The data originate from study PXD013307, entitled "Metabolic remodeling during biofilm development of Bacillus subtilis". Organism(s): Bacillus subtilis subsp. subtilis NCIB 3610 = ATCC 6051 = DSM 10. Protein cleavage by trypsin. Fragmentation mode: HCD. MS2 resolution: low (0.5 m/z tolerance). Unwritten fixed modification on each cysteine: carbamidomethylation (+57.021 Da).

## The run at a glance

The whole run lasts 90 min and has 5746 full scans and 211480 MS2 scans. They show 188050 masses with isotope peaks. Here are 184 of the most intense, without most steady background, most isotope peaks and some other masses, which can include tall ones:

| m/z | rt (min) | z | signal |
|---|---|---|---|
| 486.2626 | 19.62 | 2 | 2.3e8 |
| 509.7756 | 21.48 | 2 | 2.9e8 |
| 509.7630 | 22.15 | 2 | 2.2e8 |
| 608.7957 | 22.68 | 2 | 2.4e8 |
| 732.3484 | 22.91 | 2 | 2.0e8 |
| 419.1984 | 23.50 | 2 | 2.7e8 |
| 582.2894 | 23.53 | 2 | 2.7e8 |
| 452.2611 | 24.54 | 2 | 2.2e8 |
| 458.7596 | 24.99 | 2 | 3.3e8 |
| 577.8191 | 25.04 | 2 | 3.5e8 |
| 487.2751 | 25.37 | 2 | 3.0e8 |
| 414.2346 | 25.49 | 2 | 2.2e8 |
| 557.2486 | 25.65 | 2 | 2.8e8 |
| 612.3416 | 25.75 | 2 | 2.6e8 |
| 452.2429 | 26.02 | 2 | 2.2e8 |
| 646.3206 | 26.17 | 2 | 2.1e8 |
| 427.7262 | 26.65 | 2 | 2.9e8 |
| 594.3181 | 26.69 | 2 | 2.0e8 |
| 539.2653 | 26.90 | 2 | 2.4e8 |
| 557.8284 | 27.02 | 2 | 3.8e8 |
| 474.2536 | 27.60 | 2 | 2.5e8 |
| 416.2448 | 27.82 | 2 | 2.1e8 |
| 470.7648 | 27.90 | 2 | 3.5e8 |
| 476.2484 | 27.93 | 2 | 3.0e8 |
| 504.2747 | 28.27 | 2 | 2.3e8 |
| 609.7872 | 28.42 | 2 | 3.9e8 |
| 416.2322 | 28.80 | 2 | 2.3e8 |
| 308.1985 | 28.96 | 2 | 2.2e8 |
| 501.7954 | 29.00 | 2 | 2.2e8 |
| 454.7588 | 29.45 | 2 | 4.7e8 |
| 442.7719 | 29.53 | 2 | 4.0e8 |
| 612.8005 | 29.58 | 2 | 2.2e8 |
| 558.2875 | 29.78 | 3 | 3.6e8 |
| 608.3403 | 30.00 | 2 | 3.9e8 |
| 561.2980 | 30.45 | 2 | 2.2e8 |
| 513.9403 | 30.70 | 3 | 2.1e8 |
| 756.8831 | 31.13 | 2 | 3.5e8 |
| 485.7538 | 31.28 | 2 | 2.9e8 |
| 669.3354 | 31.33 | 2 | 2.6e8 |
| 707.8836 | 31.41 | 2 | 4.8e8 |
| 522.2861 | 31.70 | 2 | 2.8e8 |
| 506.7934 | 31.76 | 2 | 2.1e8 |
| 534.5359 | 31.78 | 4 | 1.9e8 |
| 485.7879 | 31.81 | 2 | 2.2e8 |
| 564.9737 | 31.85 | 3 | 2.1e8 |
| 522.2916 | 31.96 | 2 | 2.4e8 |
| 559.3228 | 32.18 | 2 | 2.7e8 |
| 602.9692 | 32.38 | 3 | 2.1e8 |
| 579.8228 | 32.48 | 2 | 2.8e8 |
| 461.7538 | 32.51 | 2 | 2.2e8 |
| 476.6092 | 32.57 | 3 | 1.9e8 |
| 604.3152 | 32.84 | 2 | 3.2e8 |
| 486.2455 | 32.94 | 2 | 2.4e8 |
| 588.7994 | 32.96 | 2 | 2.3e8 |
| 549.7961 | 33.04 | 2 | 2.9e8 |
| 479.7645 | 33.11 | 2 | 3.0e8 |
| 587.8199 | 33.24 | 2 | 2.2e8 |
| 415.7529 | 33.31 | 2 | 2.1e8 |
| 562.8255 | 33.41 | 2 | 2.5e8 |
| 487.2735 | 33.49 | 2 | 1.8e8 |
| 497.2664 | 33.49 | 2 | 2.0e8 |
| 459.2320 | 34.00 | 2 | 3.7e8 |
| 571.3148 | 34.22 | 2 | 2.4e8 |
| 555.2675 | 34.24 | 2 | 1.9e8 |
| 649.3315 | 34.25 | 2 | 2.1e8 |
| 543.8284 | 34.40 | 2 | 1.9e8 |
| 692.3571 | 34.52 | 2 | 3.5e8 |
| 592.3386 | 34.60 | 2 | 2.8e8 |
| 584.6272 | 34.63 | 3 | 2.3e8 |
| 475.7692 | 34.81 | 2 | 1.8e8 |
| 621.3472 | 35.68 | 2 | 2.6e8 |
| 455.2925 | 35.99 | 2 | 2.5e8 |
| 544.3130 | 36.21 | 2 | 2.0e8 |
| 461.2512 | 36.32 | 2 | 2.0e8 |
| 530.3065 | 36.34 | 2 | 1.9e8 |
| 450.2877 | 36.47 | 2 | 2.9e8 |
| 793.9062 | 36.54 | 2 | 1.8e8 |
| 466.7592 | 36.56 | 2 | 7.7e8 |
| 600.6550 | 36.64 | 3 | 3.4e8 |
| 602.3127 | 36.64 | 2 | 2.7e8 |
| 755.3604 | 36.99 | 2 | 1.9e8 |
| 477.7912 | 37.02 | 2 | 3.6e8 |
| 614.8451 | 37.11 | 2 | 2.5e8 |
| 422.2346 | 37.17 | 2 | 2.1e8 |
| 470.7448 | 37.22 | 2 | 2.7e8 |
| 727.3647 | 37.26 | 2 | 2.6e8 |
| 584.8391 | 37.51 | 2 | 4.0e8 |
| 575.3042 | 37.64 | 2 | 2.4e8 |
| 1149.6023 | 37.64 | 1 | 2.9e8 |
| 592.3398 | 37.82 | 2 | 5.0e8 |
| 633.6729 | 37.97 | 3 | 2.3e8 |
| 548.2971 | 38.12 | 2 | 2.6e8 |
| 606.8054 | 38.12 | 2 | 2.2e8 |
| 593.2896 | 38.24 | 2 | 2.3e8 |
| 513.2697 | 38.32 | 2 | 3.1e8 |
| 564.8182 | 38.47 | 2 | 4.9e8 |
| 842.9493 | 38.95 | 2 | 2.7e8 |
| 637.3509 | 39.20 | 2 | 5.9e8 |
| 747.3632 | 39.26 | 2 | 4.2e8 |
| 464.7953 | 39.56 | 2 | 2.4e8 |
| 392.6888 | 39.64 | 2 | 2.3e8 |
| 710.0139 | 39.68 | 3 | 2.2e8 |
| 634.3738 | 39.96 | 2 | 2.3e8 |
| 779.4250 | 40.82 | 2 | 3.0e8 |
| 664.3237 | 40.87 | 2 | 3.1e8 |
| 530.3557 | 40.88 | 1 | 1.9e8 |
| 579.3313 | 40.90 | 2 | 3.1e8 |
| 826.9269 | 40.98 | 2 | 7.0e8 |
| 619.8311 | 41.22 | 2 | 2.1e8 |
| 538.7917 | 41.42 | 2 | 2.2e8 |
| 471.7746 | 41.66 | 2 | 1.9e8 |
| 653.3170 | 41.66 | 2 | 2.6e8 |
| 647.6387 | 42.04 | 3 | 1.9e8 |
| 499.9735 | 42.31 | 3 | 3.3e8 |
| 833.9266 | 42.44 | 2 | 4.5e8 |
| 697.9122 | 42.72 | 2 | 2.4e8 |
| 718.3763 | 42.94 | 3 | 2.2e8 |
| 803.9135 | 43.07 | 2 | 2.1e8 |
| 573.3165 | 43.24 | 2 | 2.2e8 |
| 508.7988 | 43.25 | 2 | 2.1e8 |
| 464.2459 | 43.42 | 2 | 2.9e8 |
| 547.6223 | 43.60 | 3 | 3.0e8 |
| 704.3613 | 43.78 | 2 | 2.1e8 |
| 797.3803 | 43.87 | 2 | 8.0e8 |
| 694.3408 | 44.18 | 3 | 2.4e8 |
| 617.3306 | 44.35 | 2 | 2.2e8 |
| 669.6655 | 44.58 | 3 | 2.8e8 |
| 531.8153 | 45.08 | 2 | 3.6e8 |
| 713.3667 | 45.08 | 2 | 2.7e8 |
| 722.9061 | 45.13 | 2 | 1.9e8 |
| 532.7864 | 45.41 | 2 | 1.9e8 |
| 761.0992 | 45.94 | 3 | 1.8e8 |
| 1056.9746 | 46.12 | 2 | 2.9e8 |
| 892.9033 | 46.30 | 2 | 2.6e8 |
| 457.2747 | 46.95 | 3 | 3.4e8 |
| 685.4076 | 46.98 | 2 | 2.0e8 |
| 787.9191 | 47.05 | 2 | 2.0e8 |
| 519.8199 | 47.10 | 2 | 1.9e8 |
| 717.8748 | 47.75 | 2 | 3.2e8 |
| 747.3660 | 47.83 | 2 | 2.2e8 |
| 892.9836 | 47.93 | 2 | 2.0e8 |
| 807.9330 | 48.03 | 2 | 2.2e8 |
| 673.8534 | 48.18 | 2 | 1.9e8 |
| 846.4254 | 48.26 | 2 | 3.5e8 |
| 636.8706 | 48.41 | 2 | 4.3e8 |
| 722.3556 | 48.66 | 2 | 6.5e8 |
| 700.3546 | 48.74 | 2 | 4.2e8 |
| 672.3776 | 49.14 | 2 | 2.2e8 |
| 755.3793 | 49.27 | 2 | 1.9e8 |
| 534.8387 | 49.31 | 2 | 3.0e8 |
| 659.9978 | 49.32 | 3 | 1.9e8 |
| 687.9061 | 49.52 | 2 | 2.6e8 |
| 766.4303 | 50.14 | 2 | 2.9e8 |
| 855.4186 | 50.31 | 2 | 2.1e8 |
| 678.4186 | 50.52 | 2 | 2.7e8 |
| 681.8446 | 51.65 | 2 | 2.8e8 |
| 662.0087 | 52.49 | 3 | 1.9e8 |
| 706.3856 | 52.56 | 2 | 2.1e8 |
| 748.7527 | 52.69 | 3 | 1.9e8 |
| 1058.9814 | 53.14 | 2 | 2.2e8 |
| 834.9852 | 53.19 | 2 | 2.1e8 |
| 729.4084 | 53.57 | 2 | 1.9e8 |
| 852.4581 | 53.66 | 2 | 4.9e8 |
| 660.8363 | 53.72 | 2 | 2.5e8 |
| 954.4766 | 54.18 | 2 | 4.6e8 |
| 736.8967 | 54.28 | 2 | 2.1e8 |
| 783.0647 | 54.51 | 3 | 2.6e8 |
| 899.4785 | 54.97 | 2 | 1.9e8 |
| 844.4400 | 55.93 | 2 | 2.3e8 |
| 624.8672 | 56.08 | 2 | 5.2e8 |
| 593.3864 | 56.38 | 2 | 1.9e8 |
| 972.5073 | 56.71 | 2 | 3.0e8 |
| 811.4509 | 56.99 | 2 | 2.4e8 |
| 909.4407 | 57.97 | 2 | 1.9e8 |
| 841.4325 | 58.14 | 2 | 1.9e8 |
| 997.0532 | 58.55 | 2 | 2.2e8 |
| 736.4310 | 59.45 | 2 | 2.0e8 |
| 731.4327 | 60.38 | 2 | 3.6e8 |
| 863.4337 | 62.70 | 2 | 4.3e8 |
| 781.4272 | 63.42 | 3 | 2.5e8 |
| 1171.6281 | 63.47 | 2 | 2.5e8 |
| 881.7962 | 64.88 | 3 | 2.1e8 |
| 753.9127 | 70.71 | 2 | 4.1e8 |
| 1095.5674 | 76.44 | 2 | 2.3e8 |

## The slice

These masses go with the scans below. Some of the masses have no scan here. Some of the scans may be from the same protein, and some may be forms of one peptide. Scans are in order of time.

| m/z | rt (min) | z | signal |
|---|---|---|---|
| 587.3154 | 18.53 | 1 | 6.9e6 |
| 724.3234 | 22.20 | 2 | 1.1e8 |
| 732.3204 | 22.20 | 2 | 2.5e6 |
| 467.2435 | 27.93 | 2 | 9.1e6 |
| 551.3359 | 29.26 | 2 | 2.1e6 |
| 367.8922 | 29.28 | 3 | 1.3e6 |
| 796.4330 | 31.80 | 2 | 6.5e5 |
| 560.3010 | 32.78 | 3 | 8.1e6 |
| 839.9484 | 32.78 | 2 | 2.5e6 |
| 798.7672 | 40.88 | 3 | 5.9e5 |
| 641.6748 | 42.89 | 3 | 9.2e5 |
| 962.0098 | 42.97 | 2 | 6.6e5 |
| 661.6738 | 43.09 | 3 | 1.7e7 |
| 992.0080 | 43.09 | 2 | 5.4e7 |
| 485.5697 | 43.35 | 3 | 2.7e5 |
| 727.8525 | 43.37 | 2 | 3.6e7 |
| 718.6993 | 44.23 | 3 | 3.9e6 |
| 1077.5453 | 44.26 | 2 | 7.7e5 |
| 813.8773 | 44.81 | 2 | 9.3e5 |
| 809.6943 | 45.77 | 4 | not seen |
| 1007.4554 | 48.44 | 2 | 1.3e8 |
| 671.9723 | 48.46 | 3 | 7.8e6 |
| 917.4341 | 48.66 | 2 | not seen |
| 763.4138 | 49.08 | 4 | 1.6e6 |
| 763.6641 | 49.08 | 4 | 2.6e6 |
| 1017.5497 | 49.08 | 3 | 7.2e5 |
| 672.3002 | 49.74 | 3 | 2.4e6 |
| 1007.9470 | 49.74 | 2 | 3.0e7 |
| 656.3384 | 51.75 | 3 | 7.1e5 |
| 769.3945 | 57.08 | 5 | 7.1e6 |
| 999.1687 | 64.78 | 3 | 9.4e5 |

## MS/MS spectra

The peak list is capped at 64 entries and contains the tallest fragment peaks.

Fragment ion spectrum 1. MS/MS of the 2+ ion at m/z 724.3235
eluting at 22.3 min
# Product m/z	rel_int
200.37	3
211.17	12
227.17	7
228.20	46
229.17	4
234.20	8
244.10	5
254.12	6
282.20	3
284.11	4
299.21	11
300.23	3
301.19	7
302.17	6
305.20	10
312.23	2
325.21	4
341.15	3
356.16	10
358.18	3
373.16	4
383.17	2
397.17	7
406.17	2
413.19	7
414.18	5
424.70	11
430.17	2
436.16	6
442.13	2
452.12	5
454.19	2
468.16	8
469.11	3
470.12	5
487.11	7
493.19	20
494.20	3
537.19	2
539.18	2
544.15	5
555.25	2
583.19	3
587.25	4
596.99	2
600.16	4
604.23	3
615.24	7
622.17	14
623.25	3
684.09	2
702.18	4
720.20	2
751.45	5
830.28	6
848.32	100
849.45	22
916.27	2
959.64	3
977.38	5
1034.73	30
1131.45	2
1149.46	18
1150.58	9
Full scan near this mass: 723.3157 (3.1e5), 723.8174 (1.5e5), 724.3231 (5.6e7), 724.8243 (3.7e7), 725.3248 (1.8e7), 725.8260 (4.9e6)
Putative peptide: INADGEPEEGMASK 99%
Protein: Oligopeptide-binding protein OppA (oppA, P24141)
Assignments:
mz,ion
848.32,y8
228.20,b2
1034.73,y10
849.45,y8 iso1
493.19,y5
1149.46,y11
622.17,y6
211.17,b2-NH3
299.21,b3
424.70,y8++
305.20,y3
1150.58,y11 iso1
234.20,y2
397.17,b4-NH3
830.28,y8-H2O
436.16,y4
751.45,y7
977.38,y9
600.16,b6
282.20,b3-NH3
494.20,y5 iso1
583.19,b6-NH3
604.23,y6-H2O
623.25,y6 iso1
1131.45,y11-H2O
454.19,b5-NH3

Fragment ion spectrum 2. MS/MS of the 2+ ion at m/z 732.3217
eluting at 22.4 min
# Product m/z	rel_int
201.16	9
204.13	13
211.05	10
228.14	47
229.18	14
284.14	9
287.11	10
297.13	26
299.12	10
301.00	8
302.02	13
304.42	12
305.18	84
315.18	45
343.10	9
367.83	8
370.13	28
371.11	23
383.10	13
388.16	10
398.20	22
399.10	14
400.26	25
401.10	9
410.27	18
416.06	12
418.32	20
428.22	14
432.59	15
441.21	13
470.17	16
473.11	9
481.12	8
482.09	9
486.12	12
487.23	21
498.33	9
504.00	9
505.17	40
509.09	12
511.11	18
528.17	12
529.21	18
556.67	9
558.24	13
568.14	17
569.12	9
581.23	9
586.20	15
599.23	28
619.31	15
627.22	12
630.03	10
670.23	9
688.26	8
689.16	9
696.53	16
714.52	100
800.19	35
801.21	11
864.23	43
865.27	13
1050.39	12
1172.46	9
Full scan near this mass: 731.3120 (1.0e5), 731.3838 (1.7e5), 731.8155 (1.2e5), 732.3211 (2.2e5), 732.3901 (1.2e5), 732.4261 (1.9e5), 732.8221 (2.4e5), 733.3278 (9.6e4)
Relative to scan 1, the neutral mass is about 16.00 Da heavier. The peaks in common include scan 1's b2, b3 and y3. Moved by the same mass: that scan's y5 to 509.09, y8 to 864.23, y10 to 1050.39.
Putative peptide: INADGEPEEGM[+15.9949]ASK 90%
Protein: Oligopeptide-binding protein OppA (oppA, P24141)
Assignments:
mz,ion
305.18,y3
228.14,b2
864.23,y8
865.27,y8 iso1
1050.39,y10
509.09,y5
211.05,b2-NH3
299.12,b3
287.11,y3-H2O

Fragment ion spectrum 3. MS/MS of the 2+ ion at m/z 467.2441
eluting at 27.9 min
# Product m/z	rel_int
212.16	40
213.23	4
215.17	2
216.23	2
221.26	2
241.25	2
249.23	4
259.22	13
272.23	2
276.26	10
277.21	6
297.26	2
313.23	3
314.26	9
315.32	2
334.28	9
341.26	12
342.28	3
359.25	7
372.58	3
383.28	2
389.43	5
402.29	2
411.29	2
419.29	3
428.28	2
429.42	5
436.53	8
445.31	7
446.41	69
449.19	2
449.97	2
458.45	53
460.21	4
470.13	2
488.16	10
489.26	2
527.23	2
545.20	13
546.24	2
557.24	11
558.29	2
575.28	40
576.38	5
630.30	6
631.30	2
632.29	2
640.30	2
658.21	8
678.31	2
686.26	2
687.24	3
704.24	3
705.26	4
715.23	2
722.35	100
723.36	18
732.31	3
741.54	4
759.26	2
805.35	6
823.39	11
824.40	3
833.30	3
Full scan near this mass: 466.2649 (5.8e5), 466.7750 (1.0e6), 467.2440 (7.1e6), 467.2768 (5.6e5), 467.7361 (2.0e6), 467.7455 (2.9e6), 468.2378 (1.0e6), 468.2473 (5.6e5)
Putative peptide: QT[-18.0106]FEGLTR 85%
Protein: Oligopeptide-binding protein OppA (oppA, P24141)
Assignments:
mz,ion
722.35,y6
446.41,y4
458.45,precursor-H2O++
575.28,y5
212.16,b2
723.36,y6 iso1
259.22,y2-NH3
545.20,b5
341.26,b3-H2O
557.24,y5-H2O
488.16,b4
276.26,y2
658.21,b6
359.25,b3
805.35,y7
576.38,y5 iso1
428.28,y4-H2O
527.23,b5-H2O
759.26,b7
470.13,b4-H2O
640.30,b6-H2O
489.26,b4 iso1
546.24,b5 iso1

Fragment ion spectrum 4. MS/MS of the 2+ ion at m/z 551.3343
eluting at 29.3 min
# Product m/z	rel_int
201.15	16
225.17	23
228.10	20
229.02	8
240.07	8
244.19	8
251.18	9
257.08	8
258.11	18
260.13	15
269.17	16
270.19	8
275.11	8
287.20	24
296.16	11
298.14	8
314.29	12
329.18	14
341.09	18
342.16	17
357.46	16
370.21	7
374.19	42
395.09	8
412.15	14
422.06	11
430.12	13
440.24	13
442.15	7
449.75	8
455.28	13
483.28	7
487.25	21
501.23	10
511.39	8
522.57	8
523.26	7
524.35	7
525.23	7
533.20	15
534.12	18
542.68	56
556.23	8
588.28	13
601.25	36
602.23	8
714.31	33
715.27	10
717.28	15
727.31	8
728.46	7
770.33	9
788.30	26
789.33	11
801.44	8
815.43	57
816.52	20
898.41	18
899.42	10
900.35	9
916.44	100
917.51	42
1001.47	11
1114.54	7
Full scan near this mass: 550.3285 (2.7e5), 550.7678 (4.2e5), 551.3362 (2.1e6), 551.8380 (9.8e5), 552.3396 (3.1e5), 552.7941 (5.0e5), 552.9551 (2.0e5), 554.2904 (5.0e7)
Putative peptide: GKTTLNINIK 99%
Protein: Oligopeptide-binding protein OppA (oppA, P24141)
Assignments:
mz,ion
916.44,y8
815.43,y7
542.68,precursor-H2O++
374.19,y3
917.51,y8 iso1
601.25,y5
714.31,y6
287.20,b3
487.25,y4
816.52,y7 iso1
269.17,b3-H2O
260.13,y2
715.27,y6 iso1
501.23,b5
602.23,y5 iso1
449.75,y8-H2O++
523.26,y9++
370.21,b4-H2O
483.28,b5-H2O

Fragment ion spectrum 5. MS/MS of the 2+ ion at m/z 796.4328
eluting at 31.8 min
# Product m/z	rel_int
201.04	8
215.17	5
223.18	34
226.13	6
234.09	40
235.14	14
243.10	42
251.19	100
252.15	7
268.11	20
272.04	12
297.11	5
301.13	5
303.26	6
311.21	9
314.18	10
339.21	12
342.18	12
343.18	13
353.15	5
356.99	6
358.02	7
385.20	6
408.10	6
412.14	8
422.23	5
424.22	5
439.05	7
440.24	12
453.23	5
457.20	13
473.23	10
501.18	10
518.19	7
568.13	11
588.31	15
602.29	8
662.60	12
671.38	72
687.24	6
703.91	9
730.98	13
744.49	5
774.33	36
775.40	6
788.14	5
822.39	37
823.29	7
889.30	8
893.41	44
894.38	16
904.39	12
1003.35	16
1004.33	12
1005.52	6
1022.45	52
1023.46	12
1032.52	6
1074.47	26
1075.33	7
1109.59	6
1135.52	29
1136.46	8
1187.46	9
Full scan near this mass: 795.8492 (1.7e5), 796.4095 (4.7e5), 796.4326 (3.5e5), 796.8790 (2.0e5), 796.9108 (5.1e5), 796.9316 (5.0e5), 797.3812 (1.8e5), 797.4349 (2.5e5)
Putative peptide: LHPGLANDSVSGGVIR 99%
Protein: Oligopeptide-binding protein OppA (oppA, P24141)
Assignments:
mz,ion
251.19,b2
671.38,y14++
774.33,y8
223.18,a2
1074.47,y11
1003.35,y10
588.31,y6
730.98,y15-H2O++
501.18,y5
1187.46,y12 or b13-H2O
889.30,y9
1075.33,y11 iso1
518.19,b5
687.24,y7
775.40,y8 iso1

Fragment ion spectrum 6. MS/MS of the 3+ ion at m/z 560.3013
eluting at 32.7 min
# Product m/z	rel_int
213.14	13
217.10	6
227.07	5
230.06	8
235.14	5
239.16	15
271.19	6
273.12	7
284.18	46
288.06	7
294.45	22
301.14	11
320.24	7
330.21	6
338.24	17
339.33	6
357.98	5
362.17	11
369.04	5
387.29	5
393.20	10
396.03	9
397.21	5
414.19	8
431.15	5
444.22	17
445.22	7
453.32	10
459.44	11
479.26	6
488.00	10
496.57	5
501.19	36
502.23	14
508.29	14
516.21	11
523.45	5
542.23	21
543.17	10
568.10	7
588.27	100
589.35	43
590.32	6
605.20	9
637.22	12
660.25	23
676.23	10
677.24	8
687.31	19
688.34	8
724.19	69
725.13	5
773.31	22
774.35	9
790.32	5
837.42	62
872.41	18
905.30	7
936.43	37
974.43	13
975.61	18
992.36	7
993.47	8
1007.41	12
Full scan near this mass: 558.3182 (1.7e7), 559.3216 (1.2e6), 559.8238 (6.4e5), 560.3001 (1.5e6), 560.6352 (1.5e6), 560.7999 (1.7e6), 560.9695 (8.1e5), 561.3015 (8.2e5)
Against scan 5, the neutral mass is about 87.03 Da heavier. The peaks in common include that scan's y5, y6 and y7. Shifted by that mass: that scan's b2 to 338.24 (b3 here), b5 to 605.20 (b6 here).
Putative peptide: SLHPGLANDSVSGGVIR 99%
Protein: Oligopeptide-binding protein OppA (oppA, P24141)
Assignments:
mz,ion
588.27,y6
589.35,y6 iso1
501.19,y5
773.31,b8-NH3
687.31,y7
872.41,y9-NH3
444.22,y4
338.24,b3
974.43,b10-H2O
676.23,b7
453.32,b9++
605.20,b6
396.03,b8++
688.34,y7 iso1
992.36,b10
288.06,y2
905.30,b9
271.19,y2-NH3
790.32,b8
387.29,y3

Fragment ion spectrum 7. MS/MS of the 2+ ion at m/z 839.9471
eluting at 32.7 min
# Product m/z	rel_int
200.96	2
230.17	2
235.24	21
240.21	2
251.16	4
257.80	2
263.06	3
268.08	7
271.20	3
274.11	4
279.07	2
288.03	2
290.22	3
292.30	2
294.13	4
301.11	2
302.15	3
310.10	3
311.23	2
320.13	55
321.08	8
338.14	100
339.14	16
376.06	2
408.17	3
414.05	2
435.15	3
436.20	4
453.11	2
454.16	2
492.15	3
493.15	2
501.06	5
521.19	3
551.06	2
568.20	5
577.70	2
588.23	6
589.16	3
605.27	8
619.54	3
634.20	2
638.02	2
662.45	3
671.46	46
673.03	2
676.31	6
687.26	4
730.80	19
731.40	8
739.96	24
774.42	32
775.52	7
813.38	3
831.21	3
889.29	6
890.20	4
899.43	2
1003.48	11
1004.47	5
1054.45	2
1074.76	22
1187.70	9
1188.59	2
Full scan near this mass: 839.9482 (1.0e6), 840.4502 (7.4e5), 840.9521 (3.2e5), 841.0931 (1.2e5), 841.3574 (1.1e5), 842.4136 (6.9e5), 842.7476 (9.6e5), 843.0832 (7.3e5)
The same neutral mass as scan 6, at another charge and at about the same time. Recurring here: that scan's b3, b6, b7, y2, y5, y6 and y7.
Putative peptide: SLHPGLANDSVSGGVIR 99%
Protein: Oligopeptide-binding protein OppA (oppA, P24141)
Assignments:
mz,ion
338.14,b3
320.13,b3-H2O
671.46,y14++
774.42,y8
739.96,y15++
730.80,y15-H2O++
1003.48,y10
1187.70,y12
605.27,b6
775.52,y8 iso1
588.23,y6
889.29,y9
676.31,b7
1004.47,y10 iso1
501.06,y5
687.26,y7
890.20,y9 iso1
589.16,y6 iso1
492.15,b5
271.20,y2-NH3
435.15,b4
310.10,a3
1188.59,y12 iso1
200.96,b2
288.03,y2

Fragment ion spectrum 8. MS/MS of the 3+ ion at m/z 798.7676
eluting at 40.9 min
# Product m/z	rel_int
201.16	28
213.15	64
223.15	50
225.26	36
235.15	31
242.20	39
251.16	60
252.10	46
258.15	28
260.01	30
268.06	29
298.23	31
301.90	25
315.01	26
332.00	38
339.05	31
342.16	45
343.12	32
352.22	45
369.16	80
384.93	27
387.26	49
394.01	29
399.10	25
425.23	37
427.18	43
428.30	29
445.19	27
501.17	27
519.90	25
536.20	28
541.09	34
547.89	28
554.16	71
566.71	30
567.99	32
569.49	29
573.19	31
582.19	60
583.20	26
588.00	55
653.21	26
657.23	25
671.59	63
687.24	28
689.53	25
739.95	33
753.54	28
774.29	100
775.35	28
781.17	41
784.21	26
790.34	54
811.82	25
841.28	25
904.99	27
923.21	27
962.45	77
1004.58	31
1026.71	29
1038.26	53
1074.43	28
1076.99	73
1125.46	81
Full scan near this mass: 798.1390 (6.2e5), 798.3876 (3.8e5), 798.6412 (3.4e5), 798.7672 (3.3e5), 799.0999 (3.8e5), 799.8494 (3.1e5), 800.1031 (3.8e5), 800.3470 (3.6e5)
Relative to scan 6, this peptide measures about 715.40 Da heavier. Shared peaks include that scan's y3, y5 and y7. Moved by the same mass, divided by the ion's charge: scan 6's b8++ to 753.54 (b14++ here).
Putative peptide: IKTEPFSLHPGLANDSVSGGVIR 99%
Protein: Oligopeptide-binding protein OppA (oppA, P24141)
Assignments:
mz,ion
774.29,y8
369.16,y3-H2O
962.45,y19++
1076.99,y21++
671.59,y14++
387.26,y3
242.20,b2
541.09,b15+++
739.95,y15++
1004.58,b20++
1026.71,y20++
775.35,y8 iso1
1074.43,y11
753.54,b14++
687.24,y7
501.17,y5
445.19,y9++

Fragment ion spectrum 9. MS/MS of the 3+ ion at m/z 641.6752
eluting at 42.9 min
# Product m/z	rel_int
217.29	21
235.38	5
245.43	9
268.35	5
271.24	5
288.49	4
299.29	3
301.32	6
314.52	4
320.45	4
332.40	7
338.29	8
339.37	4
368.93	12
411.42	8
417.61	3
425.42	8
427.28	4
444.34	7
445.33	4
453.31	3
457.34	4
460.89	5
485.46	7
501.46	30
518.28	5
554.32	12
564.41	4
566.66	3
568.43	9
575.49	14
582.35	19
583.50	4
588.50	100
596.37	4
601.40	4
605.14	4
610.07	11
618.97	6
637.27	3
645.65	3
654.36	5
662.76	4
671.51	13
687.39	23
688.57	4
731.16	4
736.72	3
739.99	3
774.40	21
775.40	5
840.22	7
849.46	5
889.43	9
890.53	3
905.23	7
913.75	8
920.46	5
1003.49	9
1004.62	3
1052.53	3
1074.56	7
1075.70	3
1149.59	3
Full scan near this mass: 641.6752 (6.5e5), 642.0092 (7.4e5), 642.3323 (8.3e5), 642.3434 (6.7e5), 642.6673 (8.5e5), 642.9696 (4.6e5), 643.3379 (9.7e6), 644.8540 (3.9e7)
Against scan 6, this peptide measures about 244.12 Da heavier. Recurring here: scan 6's y4, y5, y6 and y7. Moved by the same mass, divided by the ion's charge: that scan's b3 to 582.35 (b5 here), b6 to 849.46 (b8 here), b7 to 920.46 (b9 here), b9 to 1149.59 (b11 here), b9++ to 575.49 (b11++ here).
Putative peptide: PFSLHPGLANDSVSGGVIR 99%
Protein: Oligopeptide-binding protein OppA (oppA, P24141)
Assignments:
mz,ion
588.50,y6
501.46,y5
687.39,y7
217.29,a2
774.40,y8
582.35,b5
575.49,b11++
671.51,y14++
368.93,b7++
610.07,b12-H2O++
1003.49,y10
889.43,y9
425.42,b8++
913.75,y18++
332.40,b3
444.34,y4
1074.56,y11
840.22,y17++
618.97,b12++
271.24,y2-NH3
849.46,b8
460.89,b9++
775.40,y8 iso1
920.46,b9
583.50,b5 iso1
688.57,y7 iso1
564.41,b5-H2O
739.99,y15++
890.53,y9 iso1
1075.70,y11 iso1
1004.62,y10 iso1
1149.59,b11

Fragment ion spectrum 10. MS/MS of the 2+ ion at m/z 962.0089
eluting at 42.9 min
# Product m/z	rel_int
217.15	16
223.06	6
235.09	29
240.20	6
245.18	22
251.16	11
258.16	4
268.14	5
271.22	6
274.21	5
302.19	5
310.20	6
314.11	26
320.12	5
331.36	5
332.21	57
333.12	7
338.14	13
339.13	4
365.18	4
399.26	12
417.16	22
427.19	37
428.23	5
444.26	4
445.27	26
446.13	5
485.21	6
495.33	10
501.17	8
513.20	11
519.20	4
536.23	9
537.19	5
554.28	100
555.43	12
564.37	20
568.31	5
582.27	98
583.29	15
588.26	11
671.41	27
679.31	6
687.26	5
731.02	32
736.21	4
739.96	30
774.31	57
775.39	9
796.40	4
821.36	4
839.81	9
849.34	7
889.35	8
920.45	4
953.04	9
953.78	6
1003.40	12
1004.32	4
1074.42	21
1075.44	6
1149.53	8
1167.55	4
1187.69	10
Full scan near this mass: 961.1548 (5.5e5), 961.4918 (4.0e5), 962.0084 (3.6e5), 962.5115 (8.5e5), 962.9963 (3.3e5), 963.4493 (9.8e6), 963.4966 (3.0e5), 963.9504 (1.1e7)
The same neutral mass as scan 9, in a different charge state and at about the same time. Recurring here: scan 9's y7, y8, y9, y10, y11, y14++, y15++ and y17++.
Putative peptide: PFSLHPGLANDSVSGGVIR 99%
Protein: Oligopeptide-binding protein OppA (oppA, P24141)
Assignments:
mz,ion
554.28,a5
582.27,b5
332.21,b3
774.31,y8
427.19,b4-H2O
731.02,y15-H2O++
739.96,y15++
671.41,y14++
445.27,b4
314.11,b3-H2O
245.18,b2
417.16,a4
1074.42,y11
564.37,b5-H2O
217.15,a2
583.29,b5 iso1
1003.40,y10
588.26,y6
1187.69,y12
953.04,precursor-H2O++
775.39,y8 iso1
839.81,y17++
501.17,y5
889.35,y9
1149.53,b11
849.34,b8
679.31,b6
1075.44,y11 iso1
271.22,y2-NH3
446.13,b4 iso1
687.26,y7
428.23,b4-H2O iso1
444.26,y4
1004.32,y10 iso1
796.40,y16++
821.36,a8
920.45,b9
736.21,b7

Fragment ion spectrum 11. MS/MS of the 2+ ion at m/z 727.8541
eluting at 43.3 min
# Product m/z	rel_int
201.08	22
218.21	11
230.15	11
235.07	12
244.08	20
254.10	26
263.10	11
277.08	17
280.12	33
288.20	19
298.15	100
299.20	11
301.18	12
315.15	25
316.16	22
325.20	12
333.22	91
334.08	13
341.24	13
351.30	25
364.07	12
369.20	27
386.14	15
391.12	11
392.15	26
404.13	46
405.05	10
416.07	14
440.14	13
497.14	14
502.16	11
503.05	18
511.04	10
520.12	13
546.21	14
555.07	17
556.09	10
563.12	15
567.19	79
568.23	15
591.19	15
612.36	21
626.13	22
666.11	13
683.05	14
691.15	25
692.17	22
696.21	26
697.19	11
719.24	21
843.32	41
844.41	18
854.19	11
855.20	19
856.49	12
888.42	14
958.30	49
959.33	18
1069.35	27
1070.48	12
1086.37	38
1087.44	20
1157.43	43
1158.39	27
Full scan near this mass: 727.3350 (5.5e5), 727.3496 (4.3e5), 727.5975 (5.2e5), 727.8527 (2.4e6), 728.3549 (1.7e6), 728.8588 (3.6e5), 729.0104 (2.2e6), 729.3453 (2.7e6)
Putative peptide: PVTAQDFEYAWK 99%
Protein: Oligopeptide-binding protein OppA (oppA, P24141)
Assignments:
mz,ion
298.15,b3
333.22,y2
567.19,y4
958.30,y7
404.13,y3
1157.43,y9
843.32,y6
1086.37,y8
280.12,b3-H2O
369.20,b4
1158.39,y9 iso1
1069.35,y8-NH3
696.21,y5
315.15,y2-H2O
612.36,b6
1087.44,y8 iso1
844.41,y6 iso1
959.33,y7 iso1
568.23,y4 iso1
386.14,y3-H2O
497.14,b5
888.42,b8
1070.48,y8-NH3 iso1
697.19,y5 iso1
405.05,y3 iso1

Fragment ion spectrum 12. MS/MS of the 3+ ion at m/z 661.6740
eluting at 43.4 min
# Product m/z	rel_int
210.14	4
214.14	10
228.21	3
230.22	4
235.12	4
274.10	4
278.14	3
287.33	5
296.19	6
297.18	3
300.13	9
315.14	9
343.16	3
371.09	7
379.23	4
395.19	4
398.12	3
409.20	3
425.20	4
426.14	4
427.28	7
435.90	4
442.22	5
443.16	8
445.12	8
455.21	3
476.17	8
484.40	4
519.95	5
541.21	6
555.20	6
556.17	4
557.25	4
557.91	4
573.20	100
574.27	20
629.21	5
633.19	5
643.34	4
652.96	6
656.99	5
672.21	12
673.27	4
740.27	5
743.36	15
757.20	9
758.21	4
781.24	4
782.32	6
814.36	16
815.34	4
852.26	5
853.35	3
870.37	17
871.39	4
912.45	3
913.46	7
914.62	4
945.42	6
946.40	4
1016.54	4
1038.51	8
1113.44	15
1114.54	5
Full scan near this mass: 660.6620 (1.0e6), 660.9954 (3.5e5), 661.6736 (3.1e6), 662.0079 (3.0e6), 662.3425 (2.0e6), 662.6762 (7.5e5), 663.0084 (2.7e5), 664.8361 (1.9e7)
Putative peptide: NVTQGEQIPAMAAVPPTMK 99%
Protein: a variant or close relative of Oligopeptide-binding protein OppA (oppA, P24141)
Assignments:
mz,ion
573.20,y5
574.27,y5 iso1
870.37,b8
814.36,y8
743.36,y7
1113.44,y11
672.21,y6
214.14,b2
757.20,b7
315.14,b3
476.17,y4
443.16,b4
1038.51,b10
555.20,y5-H2O
945.42,y9
629.21,b6
1114.54,y11 iso1
740.27,b7-NH3
815.34,y8 iso1
871.39,b8 iso1
557.25,y11++
1016.54,y10
673.27,y6 iso1
946.40,y9 iso1
758.21,b7 iso1
278.14,y2

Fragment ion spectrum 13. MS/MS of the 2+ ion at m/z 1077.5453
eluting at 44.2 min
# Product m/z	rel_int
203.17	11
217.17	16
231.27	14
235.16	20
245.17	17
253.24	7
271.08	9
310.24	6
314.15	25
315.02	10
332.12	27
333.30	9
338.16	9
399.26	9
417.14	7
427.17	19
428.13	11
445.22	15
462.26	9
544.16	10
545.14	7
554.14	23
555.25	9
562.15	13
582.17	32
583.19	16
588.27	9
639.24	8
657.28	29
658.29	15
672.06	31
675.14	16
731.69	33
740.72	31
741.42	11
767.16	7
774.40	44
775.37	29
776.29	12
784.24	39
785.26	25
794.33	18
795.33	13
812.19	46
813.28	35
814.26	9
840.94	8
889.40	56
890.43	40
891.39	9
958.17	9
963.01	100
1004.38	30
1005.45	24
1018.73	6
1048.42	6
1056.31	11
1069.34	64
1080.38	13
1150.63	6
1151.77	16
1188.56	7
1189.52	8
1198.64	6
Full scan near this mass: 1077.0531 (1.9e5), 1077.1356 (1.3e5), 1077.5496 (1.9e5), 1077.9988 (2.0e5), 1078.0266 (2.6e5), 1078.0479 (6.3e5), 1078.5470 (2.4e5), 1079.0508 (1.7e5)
Compared with scan 9, this peptide measures about 231.07 Da heavier. Recurring here: that scan's y6, y8 and y9.
Putative peptide: TEPFSLHPGLAN[+0.9840]DSVSGGVIR 85%
Protein: Oligopeptide-binding protein OppA (oppA, P24141)
Assignments:
mz,ion
1069.34,precursor-NH3++
889.40,y9
812.19,b7
774.40,y8
890.43,y9 iso1
784.24,b15++ or a7
672.06,y14++
740.72,y15++
1004.38,y10
657.28,b6-H2O
1005.45,y10 iso1
427.17,y4-NH3
794.33,b7-H2O
675.14,b6
658.29,b6-H2O iso1
562.15,b5
544.16,b5-H2O
271.08,y2-NH3
588.27,y6
1188.56,y12
1150.63,b11

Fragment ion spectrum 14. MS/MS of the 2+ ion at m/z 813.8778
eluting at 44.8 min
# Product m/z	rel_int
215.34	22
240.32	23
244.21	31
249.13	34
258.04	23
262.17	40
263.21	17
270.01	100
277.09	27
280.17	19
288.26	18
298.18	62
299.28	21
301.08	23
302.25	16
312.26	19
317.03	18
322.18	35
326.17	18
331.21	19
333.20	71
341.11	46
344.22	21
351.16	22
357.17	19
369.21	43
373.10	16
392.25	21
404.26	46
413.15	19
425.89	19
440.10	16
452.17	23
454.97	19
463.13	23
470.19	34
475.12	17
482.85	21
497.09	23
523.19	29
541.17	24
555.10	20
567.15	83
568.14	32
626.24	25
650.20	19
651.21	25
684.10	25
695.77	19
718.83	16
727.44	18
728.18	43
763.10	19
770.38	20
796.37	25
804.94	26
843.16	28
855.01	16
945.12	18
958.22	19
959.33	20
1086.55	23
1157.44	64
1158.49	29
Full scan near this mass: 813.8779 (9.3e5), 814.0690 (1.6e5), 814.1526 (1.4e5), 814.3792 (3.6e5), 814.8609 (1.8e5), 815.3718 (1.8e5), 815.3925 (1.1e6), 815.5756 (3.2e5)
Compared with scan 11, this peptide measures about 172.05 Da heavier. The peaks in common include that scan's y2, y3, y4, y6, y7, y8 and y9. Moved by the same mass: scan 11's b3 to 470.19 (b5 here), b4 to 541.17 (b6 here).
Putative peptide: GDPVTAQDFEYAWK 99%
Protein: Oligopeptide-binding protein OppA (oppA, P24141)
Assignments:
mz,ion
270.01,b3
567.15,y4
333.20,y2
1157.44,y9
404.26,y3
341.11,a4
369.21,b4
728.18,y12++
470.19,b5
568.14,y4 iso1
523.19,b6-H2O
1158.49,y9 iso1
843.16,y6
804.94,precursor-H2O++
651.21,b7-H2O
541.17,b6
1086.55,y8
452.17,b5-H2O
351.16,b4-H2O
958.22,y7

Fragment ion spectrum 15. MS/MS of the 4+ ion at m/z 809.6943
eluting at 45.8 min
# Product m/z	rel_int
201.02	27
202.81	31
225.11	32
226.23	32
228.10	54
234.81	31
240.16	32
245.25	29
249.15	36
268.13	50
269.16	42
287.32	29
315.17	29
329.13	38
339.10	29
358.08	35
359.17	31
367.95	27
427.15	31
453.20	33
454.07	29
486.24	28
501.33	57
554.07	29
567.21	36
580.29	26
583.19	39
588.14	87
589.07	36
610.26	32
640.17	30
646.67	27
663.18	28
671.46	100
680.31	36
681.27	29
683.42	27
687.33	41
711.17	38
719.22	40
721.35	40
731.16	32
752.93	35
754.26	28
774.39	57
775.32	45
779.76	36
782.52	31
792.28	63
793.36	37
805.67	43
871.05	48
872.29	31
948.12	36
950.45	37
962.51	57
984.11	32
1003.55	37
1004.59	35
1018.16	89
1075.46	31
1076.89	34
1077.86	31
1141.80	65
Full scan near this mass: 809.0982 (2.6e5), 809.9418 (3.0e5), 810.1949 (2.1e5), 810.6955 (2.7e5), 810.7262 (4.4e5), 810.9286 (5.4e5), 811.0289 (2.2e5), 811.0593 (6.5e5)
Against scan 8, this peptide measures about 841.47 Da heavier. Recurring here: scan 8's y7, y8 and y21++.
Putative peptide: GKTTLNINIKTEPFSLHPGLANDSVSGGVIR 90%
Protein: Oligopeptide-binding protein OppA (oppA, P24141)
Assignments:
mz,ion
501.33,y5 or b5
774.39,y8
687.33,y7
1003.55,y10
950.45,y27+++ or b28+++
948.12,b17++
1076.89,y21++
287.32,b3

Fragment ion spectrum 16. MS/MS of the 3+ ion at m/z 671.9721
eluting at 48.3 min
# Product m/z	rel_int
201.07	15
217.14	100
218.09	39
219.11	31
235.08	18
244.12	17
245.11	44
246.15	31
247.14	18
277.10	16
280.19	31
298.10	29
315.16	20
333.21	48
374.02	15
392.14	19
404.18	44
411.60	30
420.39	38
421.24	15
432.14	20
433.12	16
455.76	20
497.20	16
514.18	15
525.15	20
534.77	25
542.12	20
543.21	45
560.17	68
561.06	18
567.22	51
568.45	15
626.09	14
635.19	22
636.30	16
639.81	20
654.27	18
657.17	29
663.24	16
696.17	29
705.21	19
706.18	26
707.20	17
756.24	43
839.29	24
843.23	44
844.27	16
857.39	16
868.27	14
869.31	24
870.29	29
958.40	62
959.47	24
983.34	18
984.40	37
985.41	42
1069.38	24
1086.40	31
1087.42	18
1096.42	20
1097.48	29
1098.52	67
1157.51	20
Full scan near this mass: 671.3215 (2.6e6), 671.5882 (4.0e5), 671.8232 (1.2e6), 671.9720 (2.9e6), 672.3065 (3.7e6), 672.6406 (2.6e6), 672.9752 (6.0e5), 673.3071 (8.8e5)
Relative to scan 14, the neutral mass is about 387.15 Da heavier. The peaks in common include scan 14's y2, y3, y4, y6, y7, y8 and y9. Moved by the same mass: that scan's b3 to 657.17 (b6 here), b4 to 756.24 (b7 here), b5 to 857.39 (b8 here).
Putative peptide: WSNGDPVTAQDFEYAWK 99%
Protein: Oligopeptide-binding protein OppA (oppA, P24141)
Assignments:
mz,ion
560.17,b5
958.40,y7
567.22,y4
333.21,y2
843.23,y6
404.18,y3
756.24,b7
420.39,b8-H2O++
1086.40,y8
657.17,b6
696.17,y5
534.77,y8-H2O++
959.47,y7 iso1
1069.38,y8-NH3
839.29,b8-H2O
1157.51,y9
542.12,b5-H2O
455.76,b9-H2O++
1087.42,y8 iso1
561.06,b5 iso1
844.27,y6 iso1
857.39,b8

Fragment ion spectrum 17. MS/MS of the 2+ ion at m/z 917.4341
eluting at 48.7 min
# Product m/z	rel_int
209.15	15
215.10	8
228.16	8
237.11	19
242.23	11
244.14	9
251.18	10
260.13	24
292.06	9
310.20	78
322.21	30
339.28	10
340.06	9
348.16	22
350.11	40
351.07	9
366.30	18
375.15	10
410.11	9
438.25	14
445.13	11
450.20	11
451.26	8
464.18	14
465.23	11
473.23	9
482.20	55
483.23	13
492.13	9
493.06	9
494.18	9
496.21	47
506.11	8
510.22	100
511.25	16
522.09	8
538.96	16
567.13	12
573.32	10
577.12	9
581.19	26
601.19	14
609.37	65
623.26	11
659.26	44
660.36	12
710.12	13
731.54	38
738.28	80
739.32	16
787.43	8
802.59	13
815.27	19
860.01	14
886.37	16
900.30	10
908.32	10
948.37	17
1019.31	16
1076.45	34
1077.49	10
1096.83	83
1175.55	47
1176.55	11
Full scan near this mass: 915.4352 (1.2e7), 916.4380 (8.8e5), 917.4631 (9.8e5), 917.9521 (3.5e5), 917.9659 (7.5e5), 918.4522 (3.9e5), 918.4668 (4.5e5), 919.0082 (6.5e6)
Putative peptide: not identified

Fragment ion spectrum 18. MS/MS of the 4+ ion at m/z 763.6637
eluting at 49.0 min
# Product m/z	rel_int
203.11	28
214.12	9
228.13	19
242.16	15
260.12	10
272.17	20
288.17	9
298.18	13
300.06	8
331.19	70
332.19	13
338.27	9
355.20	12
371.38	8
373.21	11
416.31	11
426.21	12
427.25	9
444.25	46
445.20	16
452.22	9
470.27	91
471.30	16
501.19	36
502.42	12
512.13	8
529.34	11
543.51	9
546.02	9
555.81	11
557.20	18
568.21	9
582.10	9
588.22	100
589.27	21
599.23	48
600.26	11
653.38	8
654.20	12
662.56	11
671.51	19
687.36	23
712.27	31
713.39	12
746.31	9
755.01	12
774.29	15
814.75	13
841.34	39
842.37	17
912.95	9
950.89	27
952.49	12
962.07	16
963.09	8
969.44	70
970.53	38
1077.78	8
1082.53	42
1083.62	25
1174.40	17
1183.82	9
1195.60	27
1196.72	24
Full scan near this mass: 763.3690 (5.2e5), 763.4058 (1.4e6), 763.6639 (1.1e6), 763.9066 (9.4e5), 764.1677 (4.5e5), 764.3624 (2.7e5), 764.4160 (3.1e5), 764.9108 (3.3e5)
Putative peptide: TTLNINIKTEPFSLHPGLANDSVSGGVIR at M+1 85%
Protein: Oligopeptide-binding protein OppA (oppA, P24141)
Assignments:
mz,ion
588.22,y6
444.25,y4
501.19,y5
203.11,b2
687.36,y7
589.27,y6 iso1
671.51,y14++
962.07,y19++
445.20,y4 iso1
774.29,y8
298.18,b3-H2O
426.21,y4-H2O
288.17,y2

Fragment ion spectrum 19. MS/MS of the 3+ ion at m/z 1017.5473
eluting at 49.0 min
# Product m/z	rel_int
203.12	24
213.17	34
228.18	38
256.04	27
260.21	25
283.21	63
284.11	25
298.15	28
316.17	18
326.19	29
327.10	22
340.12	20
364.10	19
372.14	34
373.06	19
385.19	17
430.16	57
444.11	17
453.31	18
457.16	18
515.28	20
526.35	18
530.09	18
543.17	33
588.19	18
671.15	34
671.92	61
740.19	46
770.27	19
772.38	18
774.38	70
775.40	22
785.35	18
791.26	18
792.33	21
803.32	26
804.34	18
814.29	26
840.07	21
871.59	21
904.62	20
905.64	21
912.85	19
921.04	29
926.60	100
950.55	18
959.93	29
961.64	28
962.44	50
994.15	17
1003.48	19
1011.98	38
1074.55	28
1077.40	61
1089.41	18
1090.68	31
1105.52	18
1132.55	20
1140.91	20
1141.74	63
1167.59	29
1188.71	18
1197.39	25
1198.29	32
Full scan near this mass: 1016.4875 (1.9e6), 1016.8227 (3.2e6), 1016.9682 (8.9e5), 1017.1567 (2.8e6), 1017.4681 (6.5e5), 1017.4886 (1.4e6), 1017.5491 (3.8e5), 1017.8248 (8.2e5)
Compared with scan 8, this peptide measures about 656.34 Da heavier. The peaks in common include scan 8's y8, y11, y14++, y15++, y19++ and y21++.
Putative peptide: TTLNINIKTEPFSLHPGLANDSVSGGVIR 99%
Protein: Oligopeptide-binding protein OppA (oppA, P24141)
Assignments:
mz,ion
774.38,y8
1077.40,y21++
430.16,b4
962.44,y19++
740.19,y15++
671.15,y14++
543.17,b5
1074.55,y11
298.15,b3-H2O
203.12,b2
775.40,y8 iso1
840.07,y17++
1140.91,y22++
515.28,a5
1003.48,y10
770.27,b7
316.17,b3
588.19,y6
444.11,y4

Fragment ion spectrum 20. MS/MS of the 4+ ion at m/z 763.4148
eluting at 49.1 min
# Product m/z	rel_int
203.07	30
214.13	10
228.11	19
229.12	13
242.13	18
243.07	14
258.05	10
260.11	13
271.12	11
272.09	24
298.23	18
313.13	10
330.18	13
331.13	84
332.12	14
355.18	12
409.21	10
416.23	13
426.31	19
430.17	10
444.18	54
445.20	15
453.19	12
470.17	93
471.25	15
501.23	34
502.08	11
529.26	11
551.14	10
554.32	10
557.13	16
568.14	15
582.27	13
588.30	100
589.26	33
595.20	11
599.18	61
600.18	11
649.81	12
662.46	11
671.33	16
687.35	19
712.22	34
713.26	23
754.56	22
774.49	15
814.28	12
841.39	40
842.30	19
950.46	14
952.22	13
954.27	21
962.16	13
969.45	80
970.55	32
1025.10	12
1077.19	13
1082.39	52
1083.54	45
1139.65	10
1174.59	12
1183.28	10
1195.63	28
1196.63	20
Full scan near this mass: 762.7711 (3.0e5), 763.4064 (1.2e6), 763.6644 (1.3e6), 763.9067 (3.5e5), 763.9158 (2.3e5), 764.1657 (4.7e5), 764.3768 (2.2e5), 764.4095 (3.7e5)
Same neutral mass as scan 19, in a different charge state and at about the same time. Shared peaks include scan 19's b2, b4, y4, y6, y8, y14++, y19++ and y21++.
Putative peptide: TTLNINIKTEPFSLHPGLANDSVSGGVIR 90%
Protein: Oligopeptide-binding protein OppA (oppA, P24141)
Assignments:
mz,ion
588.30,y6
444.18,y4
501.23,y5
589.26,y6 iso1
203.07,b2
687.35,y7
671.33,y14++
774.49,y8
445.20,y4 iso1
950.46,y27+++
962.16,y19++
1077.19,y21++
271.12,y2-NH3
502.08,y5 iso1
662.46,y14-H2O++
430.17,b4

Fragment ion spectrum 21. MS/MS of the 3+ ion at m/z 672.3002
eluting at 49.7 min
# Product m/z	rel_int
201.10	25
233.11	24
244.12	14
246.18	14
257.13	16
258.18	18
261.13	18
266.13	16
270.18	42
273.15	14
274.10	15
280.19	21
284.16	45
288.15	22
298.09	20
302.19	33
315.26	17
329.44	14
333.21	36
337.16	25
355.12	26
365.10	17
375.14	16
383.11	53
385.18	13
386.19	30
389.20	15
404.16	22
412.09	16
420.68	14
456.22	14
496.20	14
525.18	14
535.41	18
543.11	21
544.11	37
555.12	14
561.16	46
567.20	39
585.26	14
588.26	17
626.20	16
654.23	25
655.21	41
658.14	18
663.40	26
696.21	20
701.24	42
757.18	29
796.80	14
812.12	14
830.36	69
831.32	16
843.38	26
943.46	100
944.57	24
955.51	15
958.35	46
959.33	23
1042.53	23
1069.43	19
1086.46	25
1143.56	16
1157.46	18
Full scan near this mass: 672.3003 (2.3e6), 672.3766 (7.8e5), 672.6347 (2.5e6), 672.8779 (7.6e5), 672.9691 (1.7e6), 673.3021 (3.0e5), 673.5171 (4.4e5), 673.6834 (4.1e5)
Compared with scan 16, this peptide measures about 0.98 Da heavier. Recurring here: that scan's y2, y3, y4, y5, y6, y7, y8 and y9.
Putative peptide: WSN[+0.9840]GDPVTAQDFEYAWK 95%
Protein: Oligopeptide-binding protein OppA (oppA, P24141)
Assignments:
mz,ion
958.35,y7
561.16,b5
284.16,y4++
567.20,y4
544.11,y8++ or b5-NH3
333.21,y2
386.19,y3-H2O
843.38,y6
1086.46,y8
959.33,y7 iso1
404.16,y3
543.11,b5-H2O
696.21,y5
1069.43,y8-NH3
1157.46,y9
658.14,b6
274.10,b2
389.20,b3
420.68,b8-H2O++
246.18,a2
456.22,b9-H2O++

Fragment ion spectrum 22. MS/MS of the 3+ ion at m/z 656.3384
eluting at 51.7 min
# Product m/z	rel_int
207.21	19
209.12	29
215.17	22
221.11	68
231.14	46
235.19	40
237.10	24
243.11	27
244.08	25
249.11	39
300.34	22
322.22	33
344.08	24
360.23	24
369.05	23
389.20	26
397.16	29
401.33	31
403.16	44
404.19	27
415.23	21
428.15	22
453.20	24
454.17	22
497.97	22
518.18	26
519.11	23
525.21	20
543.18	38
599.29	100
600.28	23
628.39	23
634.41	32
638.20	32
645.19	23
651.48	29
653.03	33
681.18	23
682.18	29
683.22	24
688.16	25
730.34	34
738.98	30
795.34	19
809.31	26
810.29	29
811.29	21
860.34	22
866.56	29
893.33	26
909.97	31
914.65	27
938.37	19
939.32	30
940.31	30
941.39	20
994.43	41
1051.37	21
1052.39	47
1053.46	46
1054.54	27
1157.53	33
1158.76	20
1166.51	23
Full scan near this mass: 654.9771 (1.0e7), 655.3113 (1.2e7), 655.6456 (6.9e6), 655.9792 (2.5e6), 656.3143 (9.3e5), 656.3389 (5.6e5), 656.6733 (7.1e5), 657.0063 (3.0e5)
Putative peptide: FTELTAFYTYMPINKK 99%
Protein: a variant or close relative of Oligopeptide-binding protein OppA (oppA, P24141)
Assignments:
mz,ion
599.29,y5
221.11,a2
994.43,y8
249.11,b2
730.34,y6
1157.53,y9
653.03,y10++
738.98,y12++
810.29,b7
893.33,y7
389.20,y3
688.16,y11++
645.19,b6-H2O
600.28,y5 iso1
860.34,y14++
300.34,y5++
497.97,y8++
795.34,y13++

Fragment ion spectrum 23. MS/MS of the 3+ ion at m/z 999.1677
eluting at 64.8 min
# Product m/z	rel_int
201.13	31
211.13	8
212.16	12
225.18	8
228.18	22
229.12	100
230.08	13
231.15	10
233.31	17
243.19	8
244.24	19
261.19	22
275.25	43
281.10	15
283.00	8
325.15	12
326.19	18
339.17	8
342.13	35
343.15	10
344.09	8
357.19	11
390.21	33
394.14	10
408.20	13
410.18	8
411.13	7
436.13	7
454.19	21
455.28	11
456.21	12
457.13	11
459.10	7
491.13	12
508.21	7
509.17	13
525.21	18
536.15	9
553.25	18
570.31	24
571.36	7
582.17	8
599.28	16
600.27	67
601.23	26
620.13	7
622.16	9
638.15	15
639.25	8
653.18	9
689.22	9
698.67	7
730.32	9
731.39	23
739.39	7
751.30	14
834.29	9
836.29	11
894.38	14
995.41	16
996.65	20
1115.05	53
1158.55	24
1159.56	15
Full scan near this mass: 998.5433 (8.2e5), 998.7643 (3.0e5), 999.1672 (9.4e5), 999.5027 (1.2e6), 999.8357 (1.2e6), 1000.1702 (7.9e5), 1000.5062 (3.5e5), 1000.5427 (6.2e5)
Putative peptide: VELNNPTPYFTELTAFYTYMPIN[+0.9840]KK 98%
Protein: a variant or close relative of Oligopeptide-binding protein OppA (oppA, P24141)
Assignments:
mz,ion
229.12,b2
600.27,y5
1115.05,y18++
275.25,y2
342.13,b3
390.21,y3
201.13,a2
601.23,y5 iso1
570.31,b5
1158.55,y9
731.39,y6
553.25,b5-NH3
995.41,y8
1159.56,y9 iso1
894.38,y7
456.21,b4
211.13,b2-H2O
739.39,y12++
571.36,b5 iso1

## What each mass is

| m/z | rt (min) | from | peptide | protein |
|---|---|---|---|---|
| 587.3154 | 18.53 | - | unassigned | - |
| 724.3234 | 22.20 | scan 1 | INADGEPEEGMASK | oppA |
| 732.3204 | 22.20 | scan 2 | INADGEPEEGM[+15.9949]ASK | oppA |
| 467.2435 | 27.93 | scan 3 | QT[-18.0106]FEGLTR | oppA |
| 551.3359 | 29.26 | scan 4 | GKTTLNINIK | oppA |
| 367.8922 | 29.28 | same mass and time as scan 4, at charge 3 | GKTTLNINIK | oppA |
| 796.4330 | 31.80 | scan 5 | LHPGLANDSVSGGVIR | oppA |
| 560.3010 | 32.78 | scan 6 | SLHPGLANDSVSGGVIR | oppA |
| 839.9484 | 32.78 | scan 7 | SLHPGLANDSVSGGVIR | oppA |
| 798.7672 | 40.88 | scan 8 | IKTEPFSLHPGLANDSVSGGVIR | oppA |
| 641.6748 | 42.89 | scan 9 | PFSLHPGLANDSVSGGVIR | oppA |
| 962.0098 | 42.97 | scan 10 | PFSLHPGLANDSVSGGVIR | oppA |
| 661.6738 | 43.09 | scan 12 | NVTQGEQIPAMAAVPPTMK | a variant or close relative of oppA |
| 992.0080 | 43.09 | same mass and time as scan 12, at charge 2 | NVTQGEQIPAMAAVPPTMK | a variant or close relative of oppA |
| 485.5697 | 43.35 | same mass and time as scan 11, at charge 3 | PVTAQDFEYAWK | oppA |
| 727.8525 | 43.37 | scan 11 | PVTAQDFEYAWK | oppA |
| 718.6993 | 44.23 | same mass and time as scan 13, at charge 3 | TEPFSLHPGLAN[+0.9840]DSVSGGVIR | oppA |
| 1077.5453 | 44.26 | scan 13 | TEPFSLHPGLAN[+0.9840]DSVSGGVIR | oppA |
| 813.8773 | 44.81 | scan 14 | GDPVTAQDFEYAWK | oppA |
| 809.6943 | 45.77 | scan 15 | GKTTLNINIKTEPFSLHPGLANDSVSGGVIR | oppA |
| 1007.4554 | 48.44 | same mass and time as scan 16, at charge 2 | WSNGDPVTAQDFEYAWK | oppA |
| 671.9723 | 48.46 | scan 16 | WSNGDPVTAQDFEYAWK | oppA |
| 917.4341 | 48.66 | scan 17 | unassigned | - |
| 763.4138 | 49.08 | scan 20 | TTLNINIKTEPFSLHPGLANDSVSGGVIR | oppA |
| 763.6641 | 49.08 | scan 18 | TTLNINIKTEPFSLHPGLANDSVSGGVIR at M+1 | oppA |
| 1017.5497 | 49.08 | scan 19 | TTLNINIKTEPFSLHPGLANDSVSGGVIR | oppA |
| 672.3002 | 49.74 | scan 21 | WSN[+0.9840]GDPVTAQDFEYAWK | oppA |
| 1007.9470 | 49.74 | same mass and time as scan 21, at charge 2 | WSN[+0.9840]GDPVTAQDFEYAWK | oppA |
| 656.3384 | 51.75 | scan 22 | FTELTAFYTYMPINKK | a variant or close relative of oppA |
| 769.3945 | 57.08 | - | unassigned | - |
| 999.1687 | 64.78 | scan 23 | VELNNPTPYFTELTAFYTYMPIN[+0.9840]KK | a variant or close relative of oppA |

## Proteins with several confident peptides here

- Scans 1, 2, 3, 4, 5, 6, 7, 8, 9, 10, 11, 12, 13, 14, 15, 16, 18, 19, 20, 21, 22 and 23: 16 peptides of Oligopeptide-binding protein OppA (oppA, P24141) or of its close relatives.